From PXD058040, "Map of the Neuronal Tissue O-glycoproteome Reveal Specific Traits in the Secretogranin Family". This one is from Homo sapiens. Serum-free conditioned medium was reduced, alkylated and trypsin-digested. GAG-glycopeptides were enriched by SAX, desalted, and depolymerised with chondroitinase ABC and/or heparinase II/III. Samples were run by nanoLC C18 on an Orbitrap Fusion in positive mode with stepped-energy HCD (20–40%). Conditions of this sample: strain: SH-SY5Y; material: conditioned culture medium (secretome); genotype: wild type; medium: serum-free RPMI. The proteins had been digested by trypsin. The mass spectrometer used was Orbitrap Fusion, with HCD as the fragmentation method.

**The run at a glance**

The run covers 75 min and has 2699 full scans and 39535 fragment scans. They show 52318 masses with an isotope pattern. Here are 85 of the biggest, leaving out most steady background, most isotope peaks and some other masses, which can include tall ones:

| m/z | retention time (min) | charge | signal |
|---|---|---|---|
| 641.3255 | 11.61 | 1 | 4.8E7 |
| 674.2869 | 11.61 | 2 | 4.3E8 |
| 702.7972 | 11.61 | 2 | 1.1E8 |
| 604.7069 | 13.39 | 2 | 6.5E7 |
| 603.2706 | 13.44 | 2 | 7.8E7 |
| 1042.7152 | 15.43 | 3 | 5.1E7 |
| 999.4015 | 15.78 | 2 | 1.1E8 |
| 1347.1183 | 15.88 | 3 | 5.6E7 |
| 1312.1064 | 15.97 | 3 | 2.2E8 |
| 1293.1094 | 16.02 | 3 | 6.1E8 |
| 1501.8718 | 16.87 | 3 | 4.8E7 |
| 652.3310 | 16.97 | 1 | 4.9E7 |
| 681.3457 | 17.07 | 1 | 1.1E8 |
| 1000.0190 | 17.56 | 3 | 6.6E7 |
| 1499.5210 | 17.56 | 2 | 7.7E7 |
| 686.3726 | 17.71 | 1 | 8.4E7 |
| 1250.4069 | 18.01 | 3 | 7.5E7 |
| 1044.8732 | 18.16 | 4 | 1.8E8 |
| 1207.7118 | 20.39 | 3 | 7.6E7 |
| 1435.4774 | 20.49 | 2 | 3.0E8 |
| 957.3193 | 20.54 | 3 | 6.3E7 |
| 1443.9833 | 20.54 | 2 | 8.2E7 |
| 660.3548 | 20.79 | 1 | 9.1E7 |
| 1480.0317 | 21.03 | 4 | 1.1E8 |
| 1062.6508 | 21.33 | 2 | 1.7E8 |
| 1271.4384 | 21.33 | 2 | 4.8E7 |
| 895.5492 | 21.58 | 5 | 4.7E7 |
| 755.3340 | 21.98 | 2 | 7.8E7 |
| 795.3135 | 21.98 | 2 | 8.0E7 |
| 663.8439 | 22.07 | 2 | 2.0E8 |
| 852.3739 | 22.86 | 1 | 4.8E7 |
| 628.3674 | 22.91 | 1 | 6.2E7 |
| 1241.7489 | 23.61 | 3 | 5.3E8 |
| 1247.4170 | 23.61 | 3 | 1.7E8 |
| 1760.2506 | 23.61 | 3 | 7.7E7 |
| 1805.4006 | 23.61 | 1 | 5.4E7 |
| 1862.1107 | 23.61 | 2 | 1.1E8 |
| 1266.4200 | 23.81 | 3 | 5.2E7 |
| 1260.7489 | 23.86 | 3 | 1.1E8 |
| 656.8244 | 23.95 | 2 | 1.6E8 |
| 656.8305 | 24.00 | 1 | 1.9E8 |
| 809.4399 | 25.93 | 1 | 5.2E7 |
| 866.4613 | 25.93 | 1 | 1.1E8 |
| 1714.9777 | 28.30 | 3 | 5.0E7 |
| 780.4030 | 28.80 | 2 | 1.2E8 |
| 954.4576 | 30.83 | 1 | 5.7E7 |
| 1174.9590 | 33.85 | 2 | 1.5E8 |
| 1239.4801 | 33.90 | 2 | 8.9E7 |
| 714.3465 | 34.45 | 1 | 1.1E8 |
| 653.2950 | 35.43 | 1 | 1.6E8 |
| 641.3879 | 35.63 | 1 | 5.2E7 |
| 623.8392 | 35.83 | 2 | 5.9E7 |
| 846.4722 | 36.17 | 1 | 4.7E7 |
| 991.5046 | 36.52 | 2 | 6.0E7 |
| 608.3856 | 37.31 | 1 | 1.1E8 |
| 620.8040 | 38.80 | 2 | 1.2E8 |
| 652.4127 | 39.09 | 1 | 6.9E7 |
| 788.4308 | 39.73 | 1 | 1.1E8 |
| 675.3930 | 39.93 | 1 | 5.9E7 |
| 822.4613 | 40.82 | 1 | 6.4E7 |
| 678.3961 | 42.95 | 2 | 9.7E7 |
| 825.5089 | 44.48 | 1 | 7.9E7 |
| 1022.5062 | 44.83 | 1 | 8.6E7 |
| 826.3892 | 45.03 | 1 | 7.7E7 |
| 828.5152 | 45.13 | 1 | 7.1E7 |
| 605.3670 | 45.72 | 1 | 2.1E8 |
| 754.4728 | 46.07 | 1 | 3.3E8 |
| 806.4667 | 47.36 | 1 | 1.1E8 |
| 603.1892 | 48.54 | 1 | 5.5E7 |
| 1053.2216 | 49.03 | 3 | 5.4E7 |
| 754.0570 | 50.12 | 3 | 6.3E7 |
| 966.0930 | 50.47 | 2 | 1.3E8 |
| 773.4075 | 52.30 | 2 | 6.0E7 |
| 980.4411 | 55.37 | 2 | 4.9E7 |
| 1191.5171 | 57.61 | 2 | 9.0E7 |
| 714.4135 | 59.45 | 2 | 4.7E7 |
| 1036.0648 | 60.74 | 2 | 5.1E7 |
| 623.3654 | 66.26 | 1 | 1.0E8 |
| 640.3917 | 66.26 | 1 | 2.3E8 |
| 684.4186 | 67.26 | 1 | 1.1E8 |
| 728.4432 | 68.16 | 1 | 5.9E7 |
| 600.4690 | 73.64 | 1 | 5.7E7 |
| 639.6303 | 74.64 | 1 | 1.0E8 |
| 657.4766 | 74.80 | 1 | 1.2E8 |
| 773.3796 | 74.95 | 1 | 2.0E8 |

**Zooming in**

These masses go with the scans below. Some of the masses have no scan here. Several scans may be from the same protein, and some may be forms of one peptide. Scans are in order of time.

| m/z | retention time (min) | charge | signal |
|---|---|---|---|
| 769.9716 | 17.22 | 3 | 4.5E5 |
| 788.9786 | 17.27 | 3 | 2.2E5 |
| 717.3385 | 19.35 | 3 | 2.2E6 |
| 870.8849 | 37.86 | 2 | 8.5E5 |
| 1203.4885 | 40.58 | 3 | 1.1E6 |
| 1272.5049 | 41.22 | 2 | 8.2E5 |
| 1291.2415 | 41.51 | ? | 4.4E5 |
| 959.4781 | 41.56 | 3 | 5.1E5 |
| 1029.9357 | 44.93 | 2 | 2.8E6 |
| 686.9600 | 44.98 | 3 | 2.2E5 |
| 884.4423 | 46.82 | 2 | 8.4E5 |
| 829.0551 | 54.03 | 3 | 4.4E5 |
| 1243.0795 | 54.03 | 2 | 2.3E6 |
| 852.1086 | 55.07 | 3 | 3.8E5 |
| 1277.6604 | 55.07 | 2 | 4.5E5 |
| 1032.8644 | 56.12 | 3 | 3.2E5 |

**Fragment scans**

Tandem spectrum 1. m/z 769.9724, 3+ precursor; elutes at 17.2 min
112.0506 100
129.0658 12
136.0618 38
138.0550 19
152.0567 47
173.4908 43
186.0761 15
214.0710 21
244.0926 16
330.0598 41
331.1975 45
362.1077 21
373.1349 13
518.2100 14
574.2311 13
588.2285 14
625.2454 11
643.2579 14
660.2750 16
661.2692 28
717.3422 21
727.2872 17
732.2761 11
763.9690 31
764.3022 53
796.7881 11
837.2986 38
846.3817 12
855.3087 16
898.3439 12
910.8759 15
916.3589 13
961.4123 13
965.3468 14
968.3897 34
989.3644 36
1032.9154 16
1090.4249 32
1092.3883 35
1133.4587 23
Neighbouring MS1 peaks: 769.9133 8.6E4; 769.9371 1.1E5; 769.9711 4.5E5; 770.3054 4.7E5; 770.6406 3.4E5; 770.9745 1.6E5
ID: GADEDDEKEWGDDEEEQPSK
Posterior probability: 0.99
Assigned peaks: 129.0658 is b2 | 244.0926 is b3 | 331.1975 is y3 | 373.1349 is b4 | 588.2285 is b10 2+ | 660.2750 is y11 2+ | 717.3422 is y6 | 727.2872 is y18 3+ | 763.9690 is prec-H2O 3+ | 764.3022 is prec-NH3 3+ | 846.3817 is y7 | 910.8759 is y15 2+ | 961.4123 is y8 | 968.3897 is y16 2+ | 989.3644 is b9 | 1032.9154 is y17 2+ | 1090.4249 is y18 2+ | 1133.4587 is y10

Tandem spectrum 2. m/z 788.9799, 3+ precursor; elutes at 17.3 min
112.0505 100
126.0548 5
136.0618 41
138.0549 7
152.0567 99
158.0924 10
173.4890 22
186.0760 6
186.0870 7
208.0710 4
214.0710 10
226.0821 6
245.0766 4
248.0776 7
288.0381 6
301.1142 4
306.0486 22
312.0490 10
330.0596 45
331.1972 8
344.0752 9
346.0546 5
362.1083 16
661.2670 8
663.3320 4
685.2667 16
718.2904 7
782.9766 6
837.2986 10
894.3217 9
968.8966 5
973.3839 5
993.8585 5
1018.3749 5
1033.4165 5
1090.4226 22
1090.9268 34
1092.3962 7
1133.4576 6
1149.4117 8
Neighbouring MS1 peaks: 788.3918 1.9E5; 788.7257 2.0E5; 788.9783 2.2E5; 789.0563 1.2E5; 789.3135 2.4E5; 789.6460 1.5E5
ID: (+57.02)-GADEDDEKEWGDDEEEQPSK
Posterior probability: 0.35
Assigned peaks: 158.0924 is a2 | 186.0870 is b2 | 301.1142 is b3 | 331.1972 is y3 | 782.9766 is prec-H2O 3+ | 1090.4226 is y18 2+ | 1090.9268 is y18 2+ M+1 | 1133.4576 is y10

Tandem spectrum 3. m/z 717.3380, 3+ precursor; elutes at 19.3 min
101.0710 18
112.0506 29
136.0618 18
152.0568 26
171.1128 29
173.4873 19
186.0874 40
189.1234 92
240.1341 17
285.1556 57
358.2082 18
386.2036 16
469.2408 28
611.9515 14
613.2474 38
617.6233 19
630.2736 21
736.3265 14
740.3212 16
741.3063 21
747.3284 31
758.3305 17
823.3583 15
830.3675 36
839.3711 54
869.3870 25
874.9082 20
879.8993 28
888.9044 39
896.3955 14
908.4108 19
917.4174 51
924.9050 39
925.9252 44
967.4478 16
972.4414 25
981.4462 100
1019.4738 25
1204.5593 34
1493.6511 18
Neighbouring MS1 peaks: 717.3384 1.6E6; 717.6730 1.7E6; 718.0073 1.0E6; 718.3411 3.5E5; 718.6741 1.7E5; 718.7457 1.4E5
ID: IGNTEDGAPHKEDEPSVGQVA
Posterior probability: 0.99
Assigned peaks: 101.0710 is immonium Q | 171.1128 is b2 | 186.0874 is GQ internal | 189.1234 is y2 | 285.1556 is b3 | 358.2082 is a4 | 386.2036 is b4 | 469.2408 is PSVGQ internal | 613.2474 is b6-NH3 | 630.2736 is b6 | 736.3265 is PHKEDE internal | 740.3212 is b8-H2O | 741.3063 is b8-NH3 | 747.3284 is b14 2+ | 758.3305 is b8 | 830.3675 is b16-H2O 2+ | 839.3711 is b16 2+ | 879.8993 is b17-H2O 2+ | 888.9044 is b17 2+ | 908.4108 is b18-H2O 2+ | 917.4174 is b18 2+ | 972.4414 is b19-H2O 2+ | 981.4462 is b19 2+ | 1493.6511 is b14

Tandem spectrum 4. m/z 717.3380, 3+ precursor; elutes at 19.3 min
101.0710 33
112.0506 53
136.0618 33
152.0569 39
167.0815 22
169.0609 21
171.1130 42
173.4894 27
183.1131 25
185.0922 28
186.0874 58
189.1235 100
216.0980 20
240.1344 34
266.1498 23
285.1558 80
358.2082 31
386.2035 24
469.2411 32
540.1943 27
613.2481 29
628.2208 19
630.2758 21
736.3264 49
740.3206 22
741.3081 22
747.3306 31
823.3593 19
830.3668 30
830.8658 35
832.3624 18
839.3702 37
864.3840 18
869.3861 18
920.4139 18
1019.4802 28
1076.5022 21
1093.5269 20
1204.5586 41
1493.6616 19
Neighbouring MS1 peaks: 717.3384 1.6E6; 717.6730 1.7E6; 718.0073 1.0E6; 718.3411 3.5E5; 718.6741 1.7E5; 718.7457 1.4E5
Same precursor as scan 3 and at about the same time. The peaks in common include scan 3's b2, b3, b4, b6, b14, b14 2+, b16 2+ and y2.
ID: IGNTEDGAPHKEDEPSVGQVA
Posterior probability: 0.90
Assigned peaks: 101.0710 is immonium Q | 171.1130 is b2 | 189.1235 is y2 | 285.1558 is b3 | 358.2082 is a4 | 386.2035 is b4 | 469.2411 is PSVGQ internal | 613.2481 is b6-NH3 | 630.2758 is b6 | 736.3264 is PHKEDE internal | 740.3206 is b8-H2O | 741.3081 is b8-NH3 | 747.3306 is b14 2+ | 830.3668 is b16-H2O 2+ | 830.8658 is b16-NH3 2+ | 839.3702 is b16 2+ | 1493.6616 is b14

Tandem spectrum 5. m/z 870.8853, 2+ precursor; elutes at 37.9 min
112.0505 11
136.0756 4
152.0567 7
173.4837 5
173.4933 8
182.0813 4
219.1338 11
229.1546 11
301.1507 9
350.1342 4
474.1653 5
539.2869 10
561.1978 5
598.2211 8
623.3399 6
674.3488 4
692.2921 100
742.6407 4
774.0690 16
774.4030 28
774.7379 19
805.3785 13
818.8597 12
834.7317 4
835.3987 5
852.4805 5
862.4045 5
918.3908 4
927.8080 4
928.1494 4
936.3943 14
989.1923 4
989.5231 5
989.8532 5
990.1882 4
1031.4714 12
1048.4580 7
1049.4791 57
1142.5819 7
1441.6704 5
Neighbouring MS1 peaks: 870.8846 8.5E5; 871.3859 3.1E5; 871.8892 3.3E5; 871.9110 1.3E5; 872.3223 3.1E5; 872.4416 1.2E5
ID: YADLTEDQLPSC(+57.02)ESL
Posterior probability: 0.90
Assigned peaks: 136.0756 is immonium Y | 219.1338 is y2 | 350.1342 is b3 | 474.1653 is PSC(+57.02)E internal | 561.1978 is PSC(+57.02)ES internal | 692.2921 is y6 | 805.3785 is y7 | 918.3908 is b8-H2O | 936.3943 is b8 | 1031.4714 is b9-H2O | 1048.4580 is y9 | 1049.4791 is b9

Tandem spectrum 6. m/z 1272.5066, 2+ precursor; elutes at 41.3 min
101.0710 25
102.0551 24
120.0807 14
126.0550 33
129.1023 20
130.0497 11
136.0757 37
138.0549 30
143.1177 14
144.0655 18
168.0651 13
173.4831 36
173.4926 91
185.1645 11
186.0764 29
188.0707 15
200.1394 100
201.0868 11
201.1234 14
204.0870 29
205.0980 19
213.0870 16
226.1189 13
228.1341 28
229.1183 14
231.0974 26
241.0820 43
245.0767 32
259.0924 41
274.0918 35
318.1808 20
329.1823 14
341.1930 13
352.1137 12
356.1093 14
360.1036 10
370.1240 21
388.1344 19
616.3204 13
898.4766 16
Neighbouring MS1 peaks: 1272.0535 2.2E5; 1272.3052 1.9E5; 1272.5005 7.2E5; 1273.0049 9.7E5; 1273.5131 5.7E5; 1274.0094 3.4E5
ID: no peptide assigned

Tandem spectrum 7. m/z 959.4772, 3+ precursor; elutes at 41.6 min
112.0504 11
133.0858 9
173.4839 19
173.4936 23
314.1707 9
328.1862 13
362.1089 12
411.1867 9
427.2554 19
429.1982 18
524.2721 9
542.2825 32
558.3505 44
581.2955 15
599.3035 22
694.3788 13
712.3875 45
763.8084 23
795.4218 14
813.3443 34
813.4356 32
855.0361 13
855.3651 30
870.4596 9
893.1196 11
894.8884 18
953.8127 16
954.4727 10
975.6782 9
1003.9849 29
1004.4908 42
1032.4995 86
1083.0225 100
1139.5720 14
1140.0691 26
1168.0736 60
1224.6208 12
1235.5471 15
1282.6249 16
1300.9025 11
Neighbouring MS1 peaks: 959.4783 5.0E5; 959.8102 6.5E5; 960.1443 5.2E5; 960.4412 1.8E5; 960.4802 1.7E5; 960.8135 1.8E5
ID: EALDLGITGPEGIEISRPEELEAEATH
Posterior probability: 0.90
Assigned peaks: 314.1707 is b3 | 411.1867 is b4-H2O | 429.1982 is b4 | 524.2721 is b5-H2O | 542.2825 is b5 | 581.2955 is b6-H2O | 599.3035 is b6 | 694.3788 is b7-H2O | 712.3875 is b7 | 795.4218 is b8-H2O | 813.4356 is b8 | 870.4596 is b9 | 1003.9849 is y18 2+ | 1004.4908 is y18 2+ M+1 | 1032.4995 is y19 2+ | 1083.0225 is y20 2+ | 1139.5720 is y21 2+ | 1140.0691 is y21 2+ M+1 | 1168.0736 is y22 2+ | 1224.6208 is y23 2+

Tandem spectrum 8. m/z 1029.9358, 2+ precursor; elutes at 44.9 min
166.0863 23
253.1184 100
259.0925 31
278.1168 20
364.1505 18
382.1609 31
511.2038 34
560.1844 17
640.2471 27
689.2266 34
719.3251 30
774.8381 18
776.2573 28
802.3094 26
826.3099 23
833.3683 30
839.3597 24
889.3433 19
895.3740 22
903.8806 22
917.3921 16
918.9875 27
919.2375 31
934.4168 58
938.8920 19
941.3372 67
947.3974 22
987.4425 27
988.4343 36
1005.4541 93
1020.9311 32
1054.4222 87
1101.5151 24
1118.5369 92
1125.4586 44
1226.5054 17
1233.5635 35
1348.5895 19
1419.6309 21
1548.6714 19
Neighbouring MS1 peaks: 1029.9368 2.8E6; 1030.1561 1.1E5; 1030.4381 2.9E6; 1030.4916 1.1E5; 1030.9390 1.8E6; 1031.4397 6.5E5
ID: VIDFDENTALDDAEEESF
Posterior probability: 0.99
Assigned peaks: 166.0863 is y1 | 253.1184 is y2 | 259.0925 is EE internal | 364.1505 is y3-H2O | 382.1609 is y3 | 511.2038 is y4 | 640.2471 is y5 | 719.3251 is b6 | 826.3099 is y7 | 833.3683 is b7 | 917.3921 is b8-NH3 | 934.4168 is b8 | 941.3372 is y8 | 987.4425 is b9-H2O | 988.4343 is b9-NH3 | 1005.4541 is b9 | 1020.9311 is prec-H2O 2+ | 1054.4222 is y9 | 1101.5151 is b10-NH3 | 1118.5369 is b10 | 1125.4586 is y10 | 1226.5054 is y11 | 1233.5635 is b11 | 1348.5895 is b12 | 1419.6309 is b13 | 1548.6714 is b14

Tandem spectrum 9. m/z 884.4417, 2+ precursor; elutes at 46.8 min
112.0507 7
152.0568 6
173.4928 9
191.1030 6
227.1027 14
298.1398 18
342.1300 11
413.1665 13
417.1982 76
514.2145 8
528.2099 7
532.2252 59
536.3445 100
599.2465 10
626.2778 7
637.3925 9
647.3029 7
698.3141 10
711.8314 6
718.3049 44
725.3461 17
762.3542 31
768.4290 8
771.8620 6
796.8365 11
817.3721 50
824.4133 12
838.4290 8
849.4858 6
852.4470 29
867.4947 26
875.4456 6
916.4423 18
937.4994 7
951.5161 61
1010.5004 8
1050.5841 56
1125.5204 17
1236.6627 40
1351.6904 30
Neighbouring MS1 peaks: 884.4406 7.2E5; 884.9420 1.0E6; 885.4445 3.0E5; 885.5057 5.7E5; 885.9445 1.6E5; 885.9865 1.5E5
ID: IIPGADADVVVWDPEAT
Posterior probability: 0.90
Assigned peaks: 191.1030 is y2 | 227.1027 is PE internal | 298.1398 is PEA internal | 342.1300 is DPE internal | 413.1665 is DPEA internal | 417.1982 is y4 | 514.2145 is y5-H2O | 528.2099 is WDPE internal | 532.2252 is y5 | 718.3049 is y6 | 817.3721 is y7 | 852.4470 is b9 | 875.4456 is prec-H2O 2+ | 916.4423 is y8 | 951.5161 is b10 | 1050.5841 is b11 | 1236.6627 is b12 | 1351.6904 is b13

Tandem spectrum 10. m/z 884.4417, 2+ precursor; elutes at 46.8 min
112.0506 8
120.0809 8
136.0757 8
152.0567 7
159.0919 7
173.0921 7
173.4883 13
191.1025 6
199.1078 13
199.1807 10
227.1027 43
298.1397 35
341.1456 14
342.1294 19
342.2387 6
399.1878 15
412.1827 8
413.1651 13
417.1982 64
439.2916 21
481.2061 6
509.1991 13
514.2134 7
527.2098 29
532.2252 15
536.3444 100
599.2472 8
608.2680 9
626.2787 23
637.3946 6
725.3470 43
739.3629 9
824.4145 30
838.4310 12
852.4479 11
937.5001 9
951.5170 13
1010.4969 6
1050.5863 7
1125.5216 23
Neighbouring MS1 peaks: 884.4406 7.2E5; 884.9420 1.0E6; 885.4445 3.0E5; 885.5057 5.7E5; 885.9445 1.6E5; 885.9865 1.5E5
The same precursor as scan 9 and at about the same time. Shared peaks include that scan's b9, b10, b11, y2, y4 and y5.
ID: IIPGADADVVVWDPEAT
Posterior probability: 0.90
Assigned peaks: 159.0919 is immonium W | 173.0921 is y2-H2O | 191.1025 is y2 | 199.1807 is a2 | 298.1397 is PEA internal | 341.1456 is PGAD internal | 342.1294 is DPE internal | 399.1878 is y4-H2O | 412.1827 is PGADA internal | 413.1651 is DPEA internal | 417.1982 is y4 | 514.2134 is y5-H2O | 527.2098 is PGADAD internal | 532.2252 is y5 | 852.4479 is b9 | 951.5170 is b10 | 1050.5863 is b11

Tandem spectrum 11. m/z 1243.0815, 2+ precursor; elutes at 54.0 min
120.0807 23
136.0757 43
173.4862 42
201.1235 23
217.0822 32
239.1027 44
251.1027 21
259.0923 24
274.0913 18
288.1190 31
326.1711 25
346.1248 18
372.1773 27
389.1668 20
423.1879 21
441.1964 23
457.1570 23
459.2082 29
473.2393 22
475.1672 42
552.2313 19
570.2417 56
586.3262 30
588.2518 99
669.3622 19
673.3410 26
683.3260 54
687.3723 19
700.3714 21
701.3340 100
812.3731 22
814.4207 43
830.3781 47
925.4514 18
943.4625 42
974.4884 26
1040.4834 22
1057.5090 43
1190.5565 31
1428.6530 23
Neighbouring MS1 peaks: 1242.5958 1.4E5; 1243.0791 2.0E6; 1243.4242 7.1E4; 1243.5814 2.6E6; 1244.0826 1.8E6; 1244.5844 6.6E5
ID: LSEEEILENPDLFLTSEATDYG
Posterior probability: 0.90
Assigned peaks: 120.0807 is immonium F | 136.0757 is immonium Y | 201.1235 is b2 | 217.0822 is SE internal | 239.1027 is y2 | 259.0923 is EE internal | 288.1190 is SEA internal | 326.1711 is PDL internal | 346.1248 is SEE internal | 372.1773 is EEI internal | 389.1668 is TSEA internal | 441.1964 is b4-H2O | 459.2082 is b4 | 473.2393 is PDLF internal | 475.1672 is SEEE internal | 570.2417 is b5-H2O | 586.3262 is PDLFL internal | 588.2518 is b5 | 673.3410 is a6 | 683.3260 is b6-H2O | 687.3723 is PDLFLT internal | 701.3340 is b6 | 814.4207 is b7 | 925.4514 is b8-H2O | 943.4625 is b8 | 1040.4834 is b9-NH3 | 1057.5090 is b9 | 1428.6530 is y13

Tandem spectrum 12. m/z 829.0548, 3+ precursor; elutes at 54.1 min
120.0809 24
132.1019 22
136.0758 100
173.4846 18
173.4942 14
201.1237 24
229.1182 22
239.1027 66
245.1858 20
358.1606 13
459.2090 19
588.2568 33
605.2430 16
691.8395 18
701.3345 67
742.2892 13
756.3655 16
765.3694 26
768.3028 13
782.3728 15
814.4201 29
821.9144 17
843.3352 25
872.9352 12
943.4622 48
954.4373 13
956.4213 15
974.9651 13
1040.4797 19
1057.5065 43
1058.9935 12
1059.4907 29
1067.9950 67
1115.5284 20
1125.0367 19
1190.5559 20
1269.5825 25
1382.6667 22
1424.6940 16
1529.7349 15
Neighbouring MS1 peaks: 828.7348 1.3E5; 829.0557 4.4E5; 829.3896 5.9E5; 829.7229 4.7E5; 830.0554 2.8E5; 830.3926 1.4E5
The same neutral mass as scan 11, at another charge and at about the same time. The peaks in common include that scan's b2, b4, b5, b6, b7, b8, b9 and y2.
ID: LSEEEILENPDLFLTSEATDYG
Posterior probability: 0.99
Assigned peaks: 120.0809 is immonium F | 136.0758 is immonium Y | 201.1237 is b2 | 229.1182 is DL internal | 239.1027 is y2 | 459.2090 is b4 | 588.2568 is b5 | 701.3345 is b6 | 742.2892 is y7 | 814.4201 is b7 | 843.3352 is y8 | 943.4622 is b8 | 956.4213 is y9 | 1040.4797 is b9-NH3 | 1057.5065 is b9 | 1269.5825 is b11 | 1382.6667 is b12 | 1529.7349 is b13

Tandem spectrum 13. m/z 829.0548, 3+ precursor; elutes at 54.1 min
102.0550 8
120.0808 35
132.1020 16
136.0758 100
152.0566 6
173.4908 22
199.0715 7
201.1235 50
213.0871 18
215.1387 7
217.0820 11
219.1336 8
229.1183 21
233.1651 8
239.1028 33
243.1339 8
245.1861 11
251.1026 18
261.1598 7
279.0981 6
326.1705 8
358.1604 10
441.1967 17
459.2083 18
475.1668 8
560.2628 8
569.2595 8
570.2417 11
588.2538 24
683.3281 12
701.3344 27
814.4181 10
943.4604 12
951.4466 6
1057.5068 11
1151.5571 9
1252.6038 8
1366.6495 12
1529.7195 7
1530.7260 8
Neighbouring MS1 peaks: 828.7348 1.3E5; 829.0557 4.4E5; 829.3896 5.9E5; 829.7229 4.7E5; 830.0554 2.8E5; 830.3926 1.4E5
The same precursor as scan 12 and at about the same time. The peaks in common include that scan's b2, b4, b5, b6, b7, b8, b9 and y2.
ID: LSEEEILENPDLFLTSEATDYG
Posterior probability: 0.90
Assigned peaks: 102.0550 is immonium E | 120.0808 is immonium F | 136.0758 is immonium Y | 199.0715 is SE-H2O internal | 201.1235 is b2 | 213.0871 is PD internal | 215.1387 is LT internal | 217.0820 is SE internal | 229.1183 is DL internal | 233.1651 is LF-CO internal | 239.1028 is y2 | 243.1339 is EI internal | 251.1026 is DY-CO internal | 261.1598 is LF internal | 279.0981 is DY internal | 326.1705 is PDL internal | 441.1967 is b4-H2O | 459.2083 is b4 | 475.1668 is SEEE internal | 570.2417 is b5-H2O | 588.2538 is b5 | 683.3281 is b6-H2O | 701.3344 is b6 | 814.4181 is b7 | 943.4604 is b8 | 1057.5068 is b9

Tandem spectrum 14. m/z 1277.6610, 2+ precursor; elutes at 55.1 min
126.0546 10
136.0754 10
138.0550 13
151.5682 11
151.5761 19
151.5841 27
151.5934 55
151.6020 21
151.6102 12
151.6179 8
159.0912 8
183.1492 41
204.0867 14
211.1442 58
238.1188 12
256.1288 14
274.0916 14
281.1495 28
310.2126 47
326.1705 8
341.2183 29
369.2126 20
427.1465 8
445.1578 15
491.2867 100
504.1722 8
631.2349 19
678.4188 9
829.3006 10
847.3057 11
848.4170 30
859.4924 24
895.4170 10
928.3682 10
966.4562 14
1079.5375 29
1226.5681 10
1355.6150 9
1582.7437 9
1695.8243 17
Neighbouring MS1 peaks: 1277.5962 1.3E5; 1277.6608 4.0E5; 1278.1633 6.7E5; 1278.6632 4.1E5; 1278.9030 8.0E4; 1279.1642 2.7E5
ID: HLEGLSEEAIM(+15.99)ELNLPTGIPIVY
Posterior probability: 0.90
Assigned peaks: 136.0754 is immonium Y | 238.1188 is PTG-H2O internal | 256.1288 is PTG internal | 281.1495 is y2 | 310.2126 is PIV internal | 341.2183 is LNL internal | 369.2126 is LPTG internal | 491.2867 is y4 | 848.4170 is b15 2+ | 859.4924 is y8 | 895.4170 is b8 | 966.4562 is b9 | 1079.5375 is b10 | 1226.5681 is b11 | 1355.6150 is b12 | 1582.7437 is b14 | 1695.8243 is b15

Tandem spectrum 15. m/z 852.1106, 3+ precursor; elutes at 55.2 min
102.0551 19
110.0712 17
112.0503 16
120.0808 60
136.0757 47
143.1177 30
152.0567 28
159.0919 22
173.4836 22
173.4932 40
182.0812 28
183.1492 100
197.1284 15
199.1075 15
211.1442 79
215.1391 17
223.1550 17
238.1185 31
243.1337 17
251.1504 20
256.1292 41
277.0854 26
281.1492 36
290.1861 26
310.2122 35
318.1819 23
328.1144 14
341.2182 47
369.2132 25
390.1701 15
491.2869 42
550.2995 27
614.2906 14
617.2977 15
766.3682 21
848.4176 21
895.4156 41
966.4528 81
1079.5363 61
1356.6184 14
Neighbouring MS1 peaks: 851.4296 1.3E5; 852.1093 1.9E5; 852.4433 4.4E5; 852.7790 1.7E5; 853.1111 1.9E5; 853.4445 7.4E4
The same neutral mass as scan 14, at another charge and at about the same time. Recurring here: that scan's b8, b9, b10, b15 2+, y2 and y4.
ID: HLEGLSEEAIM(+15.99)ELNLPTGIPIVY
Posterior probability: 0.90
Assigned peaks: 102.0551 is immonium E | 110.0712 is immonium H | 136.0757 is immonium Y | 182.0812 is y1 | 223.1550 is a2 | 238.1185 is PTG-H2O internal | 251.1504 is b2 | 256.1292 is PTG internal | 281.1492 is y2 | 310.2122 is PIV internal | 341.2182 is LNL internal | 369.2132 is LPTG internal | 390.1701 is IM(+15.99)E internal | 491.2869 is y4 | 550.2995 is b5 | 766.3682 is b7 | 848.4176 is b15 2+ | 895.4156 is b8 | 966.4528 is b9 | 1079.5363 is b10

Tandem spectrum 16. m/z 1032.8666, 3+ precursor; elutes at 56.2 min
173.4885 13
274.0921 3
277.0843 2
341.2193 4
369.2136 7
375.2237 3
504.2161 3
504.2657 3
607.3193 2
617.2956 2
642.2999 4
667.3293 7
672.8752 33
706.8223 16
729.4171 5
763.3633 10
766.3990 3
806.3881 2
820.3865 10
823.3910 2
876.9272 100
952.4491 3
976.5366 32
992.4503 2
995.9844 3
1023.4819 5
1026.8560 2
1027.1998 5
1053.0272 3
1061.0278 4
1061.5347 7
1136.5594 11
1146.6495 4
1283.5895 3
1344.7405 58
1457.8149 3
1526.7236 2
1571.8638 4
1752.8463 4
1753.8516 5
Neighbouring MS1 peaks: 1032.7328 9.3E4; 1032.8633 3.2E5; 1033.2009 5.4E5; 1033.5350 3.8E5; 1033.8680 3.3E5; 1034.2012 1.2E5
ID: H(+57.02)LEGLSEEAIM(+15.99)ELNLPTGIPIVYELDK
Posterior probability: 0.40
Also possible: (+57.02)-HLEGLSEEAIM(+15.99)ELNLPTGIPIVYELDK (0.15); HLE(+57.02)GLSEEAIM(+15.99)ELNLPTGIPIVYELDK (0.05)
Localization is not certain.
Assigned peaks (first sequence): 277.0843 is M(+15.99)E internal | 341.2193 is LNL internal | 369.2136 is LPTG internal | 375.2237 is y3 | 504.2161 is M(+15.99)ELN internal | 504.2657 is y4 | 607.3193 is b5 | 642.2999 is b11 2+ | 667.3293 is y5 | 672.8752 is y12 2+ | 706.8223 is b12 2+ | 729.4171 is y13 2+ | 763.3633 is b13 2+ | 766.3990 is y6 | 820.3865 is b14 2+ | 823.3910 is b7 | 876.9272 is b15 2+ | 976.5366 is y8 | 995.9844 is b18-NH3 2+ | 1023.4819 is b9 | 1026.8560 is prec-H2O 3+ | 1027.1998 is prec-NH3 3+ | 1061.0278 is b19 2+ | 1061.5347 is b19 2+ M+1 | 1136.5594 is b10 | 1146.6495 is y10 | 1283.5895 is b11 | 1344.7405 is y12 | 1457.8149 is y13 | 1571.8638 is y14 | 1752.8463 is b15 | 1753.8516 is b15 M+1

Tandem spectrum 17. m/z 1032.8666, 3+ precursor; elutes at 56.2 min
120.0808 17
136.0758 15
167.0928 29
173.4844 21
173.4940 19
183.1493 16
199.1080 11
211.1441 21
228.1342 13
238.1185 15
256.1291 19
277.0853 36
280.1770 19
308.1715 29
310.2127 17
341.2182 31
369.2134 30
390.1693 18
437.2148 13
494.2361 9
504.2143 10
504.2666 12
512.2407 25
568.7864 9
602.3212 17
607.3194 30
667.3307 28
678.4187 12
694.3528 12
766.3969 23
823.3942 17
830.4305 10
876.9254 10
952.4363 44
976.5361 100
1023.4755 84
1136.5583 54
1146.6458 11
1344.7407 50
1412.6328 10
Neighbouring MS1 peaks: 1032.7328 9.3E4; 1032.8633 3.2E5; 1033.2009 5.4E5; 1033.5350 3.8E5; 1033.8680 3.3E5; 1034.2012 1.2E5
ID: (+57.02)-HLEGLSEEAIM(+15.99)ELNLPTGIPIVYELDK
Posterior probability: 0.65
Also possible: H(+57.02)LEGLSEEAIM(+15.99)ELNLPTGIPIVYELDK (0.10)
Localization is not certain.
Assigned peaks (first sequence): 136.0758 is immonium Y | 167.0928 is a1 | 183.1493 is LP-CO internal | 199.1080 is PT internal | 211.1441 is LP internal | 228.1342 is LN internal | 238.1185 is PTG-H2O internal | 256.1291 is PTG internal | 277.0853 is M(+15.99)E internal | 280.1770 is a2 | 308.1715 is b2 | 310.2127 is PIV internal | 341.2182 is LNL internal | 369.2134 is LPTG internal | 390.1693 is IM(+15.99)E internal | 437.2148 is b3 | 494.2361 is b4 | 504.2143 is M(+15.99)ELN internal | 504.2666 is y4 | 512.2407 is b9 2+ | 568.7864 is b10 2+ | 602.3212 is PIVYE internal | 607.3194 is b5 | 667.3307 is y5 | 694.3528 is b6 | 766.3969 is y6 | 823.3942 is b7 | 876.9254 is b15 2+ | 952.4363 is b8 | 976.5361 is y8 | 1023.4755 is b9 | 1136.5583 is b10 | 1146.6458 is y10 | 1344.7407 is y12 | 1412.6328 is b12

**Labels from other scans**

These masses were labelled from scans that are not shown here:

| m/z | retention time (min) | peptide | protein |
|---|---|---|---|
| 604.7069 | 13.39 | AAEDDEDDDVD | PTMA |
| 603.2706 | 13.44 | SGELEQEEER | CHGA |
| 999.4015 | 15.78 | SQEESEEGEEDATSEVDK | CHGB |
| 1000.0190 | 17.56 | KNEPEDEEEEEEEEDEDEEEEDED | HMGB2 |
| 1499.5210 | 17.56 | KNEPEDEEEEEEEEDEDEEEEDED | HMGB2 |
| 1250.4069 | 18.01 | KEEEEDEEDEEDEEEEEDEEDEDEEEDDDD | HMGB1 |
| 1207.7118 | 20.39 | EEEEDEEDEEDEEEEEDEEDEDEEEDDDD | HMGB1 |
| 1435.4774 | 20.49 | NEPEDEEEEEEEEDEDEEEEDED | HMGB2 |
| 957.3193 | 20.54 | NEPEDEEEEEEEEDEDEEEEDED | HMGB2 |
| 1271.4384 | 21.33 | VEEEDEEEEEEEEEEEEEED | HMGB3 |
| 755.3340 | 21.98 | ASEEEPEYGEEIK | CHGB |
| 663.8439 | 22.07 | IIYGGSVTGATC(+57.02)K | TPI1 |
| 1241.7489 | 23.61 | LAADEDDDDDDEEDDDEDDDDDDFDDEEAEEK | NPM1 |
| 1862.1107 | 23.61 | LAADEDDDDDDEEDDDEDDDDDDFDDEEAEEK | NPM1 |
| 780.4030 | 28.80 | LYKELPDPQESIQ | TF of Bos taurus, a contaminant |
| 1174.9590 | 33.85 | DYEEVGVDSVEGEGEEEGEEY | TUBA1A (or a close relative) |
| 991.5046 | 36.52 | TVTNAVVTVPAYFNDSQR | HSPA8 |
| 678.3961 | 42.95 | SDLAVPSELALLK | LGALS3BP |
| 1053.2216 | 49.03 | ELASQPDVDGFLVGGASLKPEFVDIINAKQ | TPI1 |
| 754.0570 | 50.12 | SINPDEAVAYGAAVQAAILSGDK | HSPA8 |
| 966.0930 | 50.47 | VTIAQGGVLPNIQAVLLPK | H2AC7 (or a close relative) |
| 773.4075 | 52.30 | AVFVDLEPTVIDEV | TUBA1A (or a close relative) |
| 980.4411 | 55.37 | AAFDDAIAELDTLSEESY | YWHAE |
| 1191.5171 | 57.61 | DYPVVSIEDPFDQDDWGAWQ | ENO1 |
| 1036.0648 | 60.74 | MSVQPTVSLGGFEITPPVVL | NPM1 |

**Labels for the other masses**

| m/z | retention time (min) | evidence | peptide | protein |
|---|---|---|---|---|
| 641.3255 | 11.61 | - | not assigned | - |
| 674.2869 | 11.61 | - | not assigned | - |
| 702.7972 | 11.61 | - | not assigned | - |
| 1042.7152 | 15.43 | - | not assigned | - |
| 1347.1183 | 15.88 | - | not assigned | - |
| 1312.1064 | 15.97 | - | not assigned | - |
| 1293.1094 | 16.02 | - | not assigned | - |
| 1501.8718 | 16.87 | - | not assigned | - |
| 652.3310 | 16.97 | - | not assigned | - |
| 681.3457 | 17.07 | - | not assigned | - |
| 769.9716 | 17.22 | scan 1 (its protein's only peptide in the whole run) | GADEDDEKEWGDDEEEQPSK | SART3 (rests on one peptide) |
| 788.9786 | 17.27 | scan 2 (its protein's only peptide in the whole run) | (+57.02)-GADEDDEKEWGDDEEEQPSK (only a guess) | SART3, if the peptide is right (rests on one peptide) |
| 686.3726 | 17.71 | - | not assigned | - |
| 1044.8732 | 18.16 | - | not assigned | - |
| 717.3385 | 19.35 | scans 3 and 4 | IGNTEDGAPHKEDEPSVGQVA | UBE2O |
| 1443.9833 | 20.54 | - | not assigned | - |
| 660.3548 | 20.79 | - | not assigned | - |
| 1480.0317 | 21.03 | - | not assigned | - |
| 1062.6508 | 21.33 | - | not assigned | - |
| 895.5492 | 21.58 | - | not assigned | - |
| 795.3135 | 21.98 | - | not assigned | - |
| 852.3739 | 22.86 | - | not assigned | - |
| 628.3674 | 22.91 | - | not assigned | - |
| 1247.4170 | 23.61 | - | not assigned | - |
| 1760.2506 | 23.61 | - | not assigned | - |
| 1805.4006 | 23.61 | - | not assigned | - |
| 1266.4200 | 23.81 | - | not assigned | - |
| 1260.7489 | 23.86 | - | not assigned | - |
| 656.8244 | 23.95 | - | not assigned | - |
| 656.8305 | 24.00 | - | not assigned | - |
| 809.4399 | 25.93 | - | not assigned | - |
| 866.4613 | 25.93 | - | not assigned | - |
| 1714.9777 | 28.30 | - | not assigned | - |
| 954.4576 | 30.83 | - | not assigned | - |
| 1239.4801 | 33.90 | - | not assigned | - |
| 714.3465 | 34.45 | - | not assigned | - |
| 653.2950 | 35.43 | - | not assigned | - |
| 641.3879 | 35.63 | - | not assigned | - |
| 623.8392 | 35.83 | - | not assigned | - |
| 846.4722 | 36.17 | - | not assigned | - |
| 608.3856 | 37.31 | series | probably a PEG-type polymer or detergent, one of a series with steps of C2H4O | - |
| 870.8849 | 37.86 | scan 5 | YADLTEDQLPSC(+57.02)ESL | PGAM1 |
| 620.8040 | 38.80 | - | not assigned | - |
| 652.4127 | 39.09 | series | probably a PEG-type polymer or detergent, one of a series with steps of C2H4O | - |
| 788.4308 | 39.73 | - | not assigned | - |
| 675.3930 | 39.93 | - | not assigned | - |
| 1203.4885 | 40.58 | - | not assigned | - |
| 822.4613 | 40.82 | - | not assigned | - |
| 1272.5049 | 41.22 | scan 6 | not assigned | - |
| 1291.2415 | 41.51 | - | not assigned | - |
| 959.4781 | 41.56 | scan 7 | EALDLGITGPEGIEISRPEELEAEATH | DPYSL5 |
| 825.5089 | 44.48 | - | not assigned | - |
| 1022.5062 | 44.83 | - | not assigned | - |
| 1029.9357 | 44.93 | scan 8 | VIDFDENTALDDAEEESF | RCN2 |
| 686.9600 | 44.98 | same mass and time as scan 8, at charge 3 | VIDFDENTALDDAEEESF | RCN2 |
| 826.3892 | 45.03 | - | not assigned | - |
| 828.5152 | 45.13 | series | probably a PEG-type polymer or detergent, one of a series with steps of C2H4O | - |
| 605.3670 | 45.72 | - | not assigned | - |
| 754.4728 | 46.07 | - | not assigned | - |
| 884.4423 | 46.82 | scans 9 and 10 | IIPGADADVVVWDPEAT | DPYSL5 |
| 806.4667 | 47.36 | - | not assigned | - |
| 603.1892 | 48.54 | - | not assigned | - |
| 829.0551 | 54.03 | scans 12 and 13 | LSEEEILENPDLFLTSEATDYG | RCN2 |
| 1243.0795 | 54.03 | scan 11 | LSEEEILENPDLFLTSEATDYG | RCN2 |
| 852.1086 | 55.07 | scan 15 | HLEGLSEEAIM(+15.99)ELNLPTGIPIVY | PGAM1 |
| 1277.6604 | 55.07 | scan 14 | HLEGLSEEAIM(+15.99)ELNLPTGIPIVY | PGAM1 |
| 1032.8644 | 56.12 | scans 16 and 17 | (+57.02)-HLEGLSEEAIM(+15.99)ELNLPTGIPIVYELDK (uncertain) | PGAM1, if the peptide is right |
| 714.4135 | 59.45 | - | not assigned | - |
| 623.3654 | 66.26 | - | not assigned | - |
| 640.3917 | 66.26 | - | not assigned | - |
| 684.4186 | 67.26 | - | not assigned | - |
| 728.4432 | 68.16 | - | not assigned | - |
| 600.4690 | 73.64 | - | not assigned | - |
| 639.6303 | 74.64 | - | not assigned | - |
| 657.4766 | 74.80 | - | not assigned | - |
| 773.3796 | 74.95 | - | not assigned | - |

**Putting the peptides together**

- Scans 5, 14 and 15: 2 peptides of Phosphoglycerate mutase 1 (PGAM1, P18669). These scans cover residues 142-156 and 196-218 of its 254 residues. Scans 16 and 17 may belong here too.
- Scans 7, 9 and 10: 2 peptides of Dihydropyrimidinase-related protein 5 (DPYSL5, Q9BPU6). These scans cover residues 204-230 and 394-410 of its 564 residues.
- Scans 8, 11, 12 and 13: 2 peptides of Reticulocalbin-2 (RCN2, Q14257). These scans cover residues 130-147 and 283-304 of its 317 residues.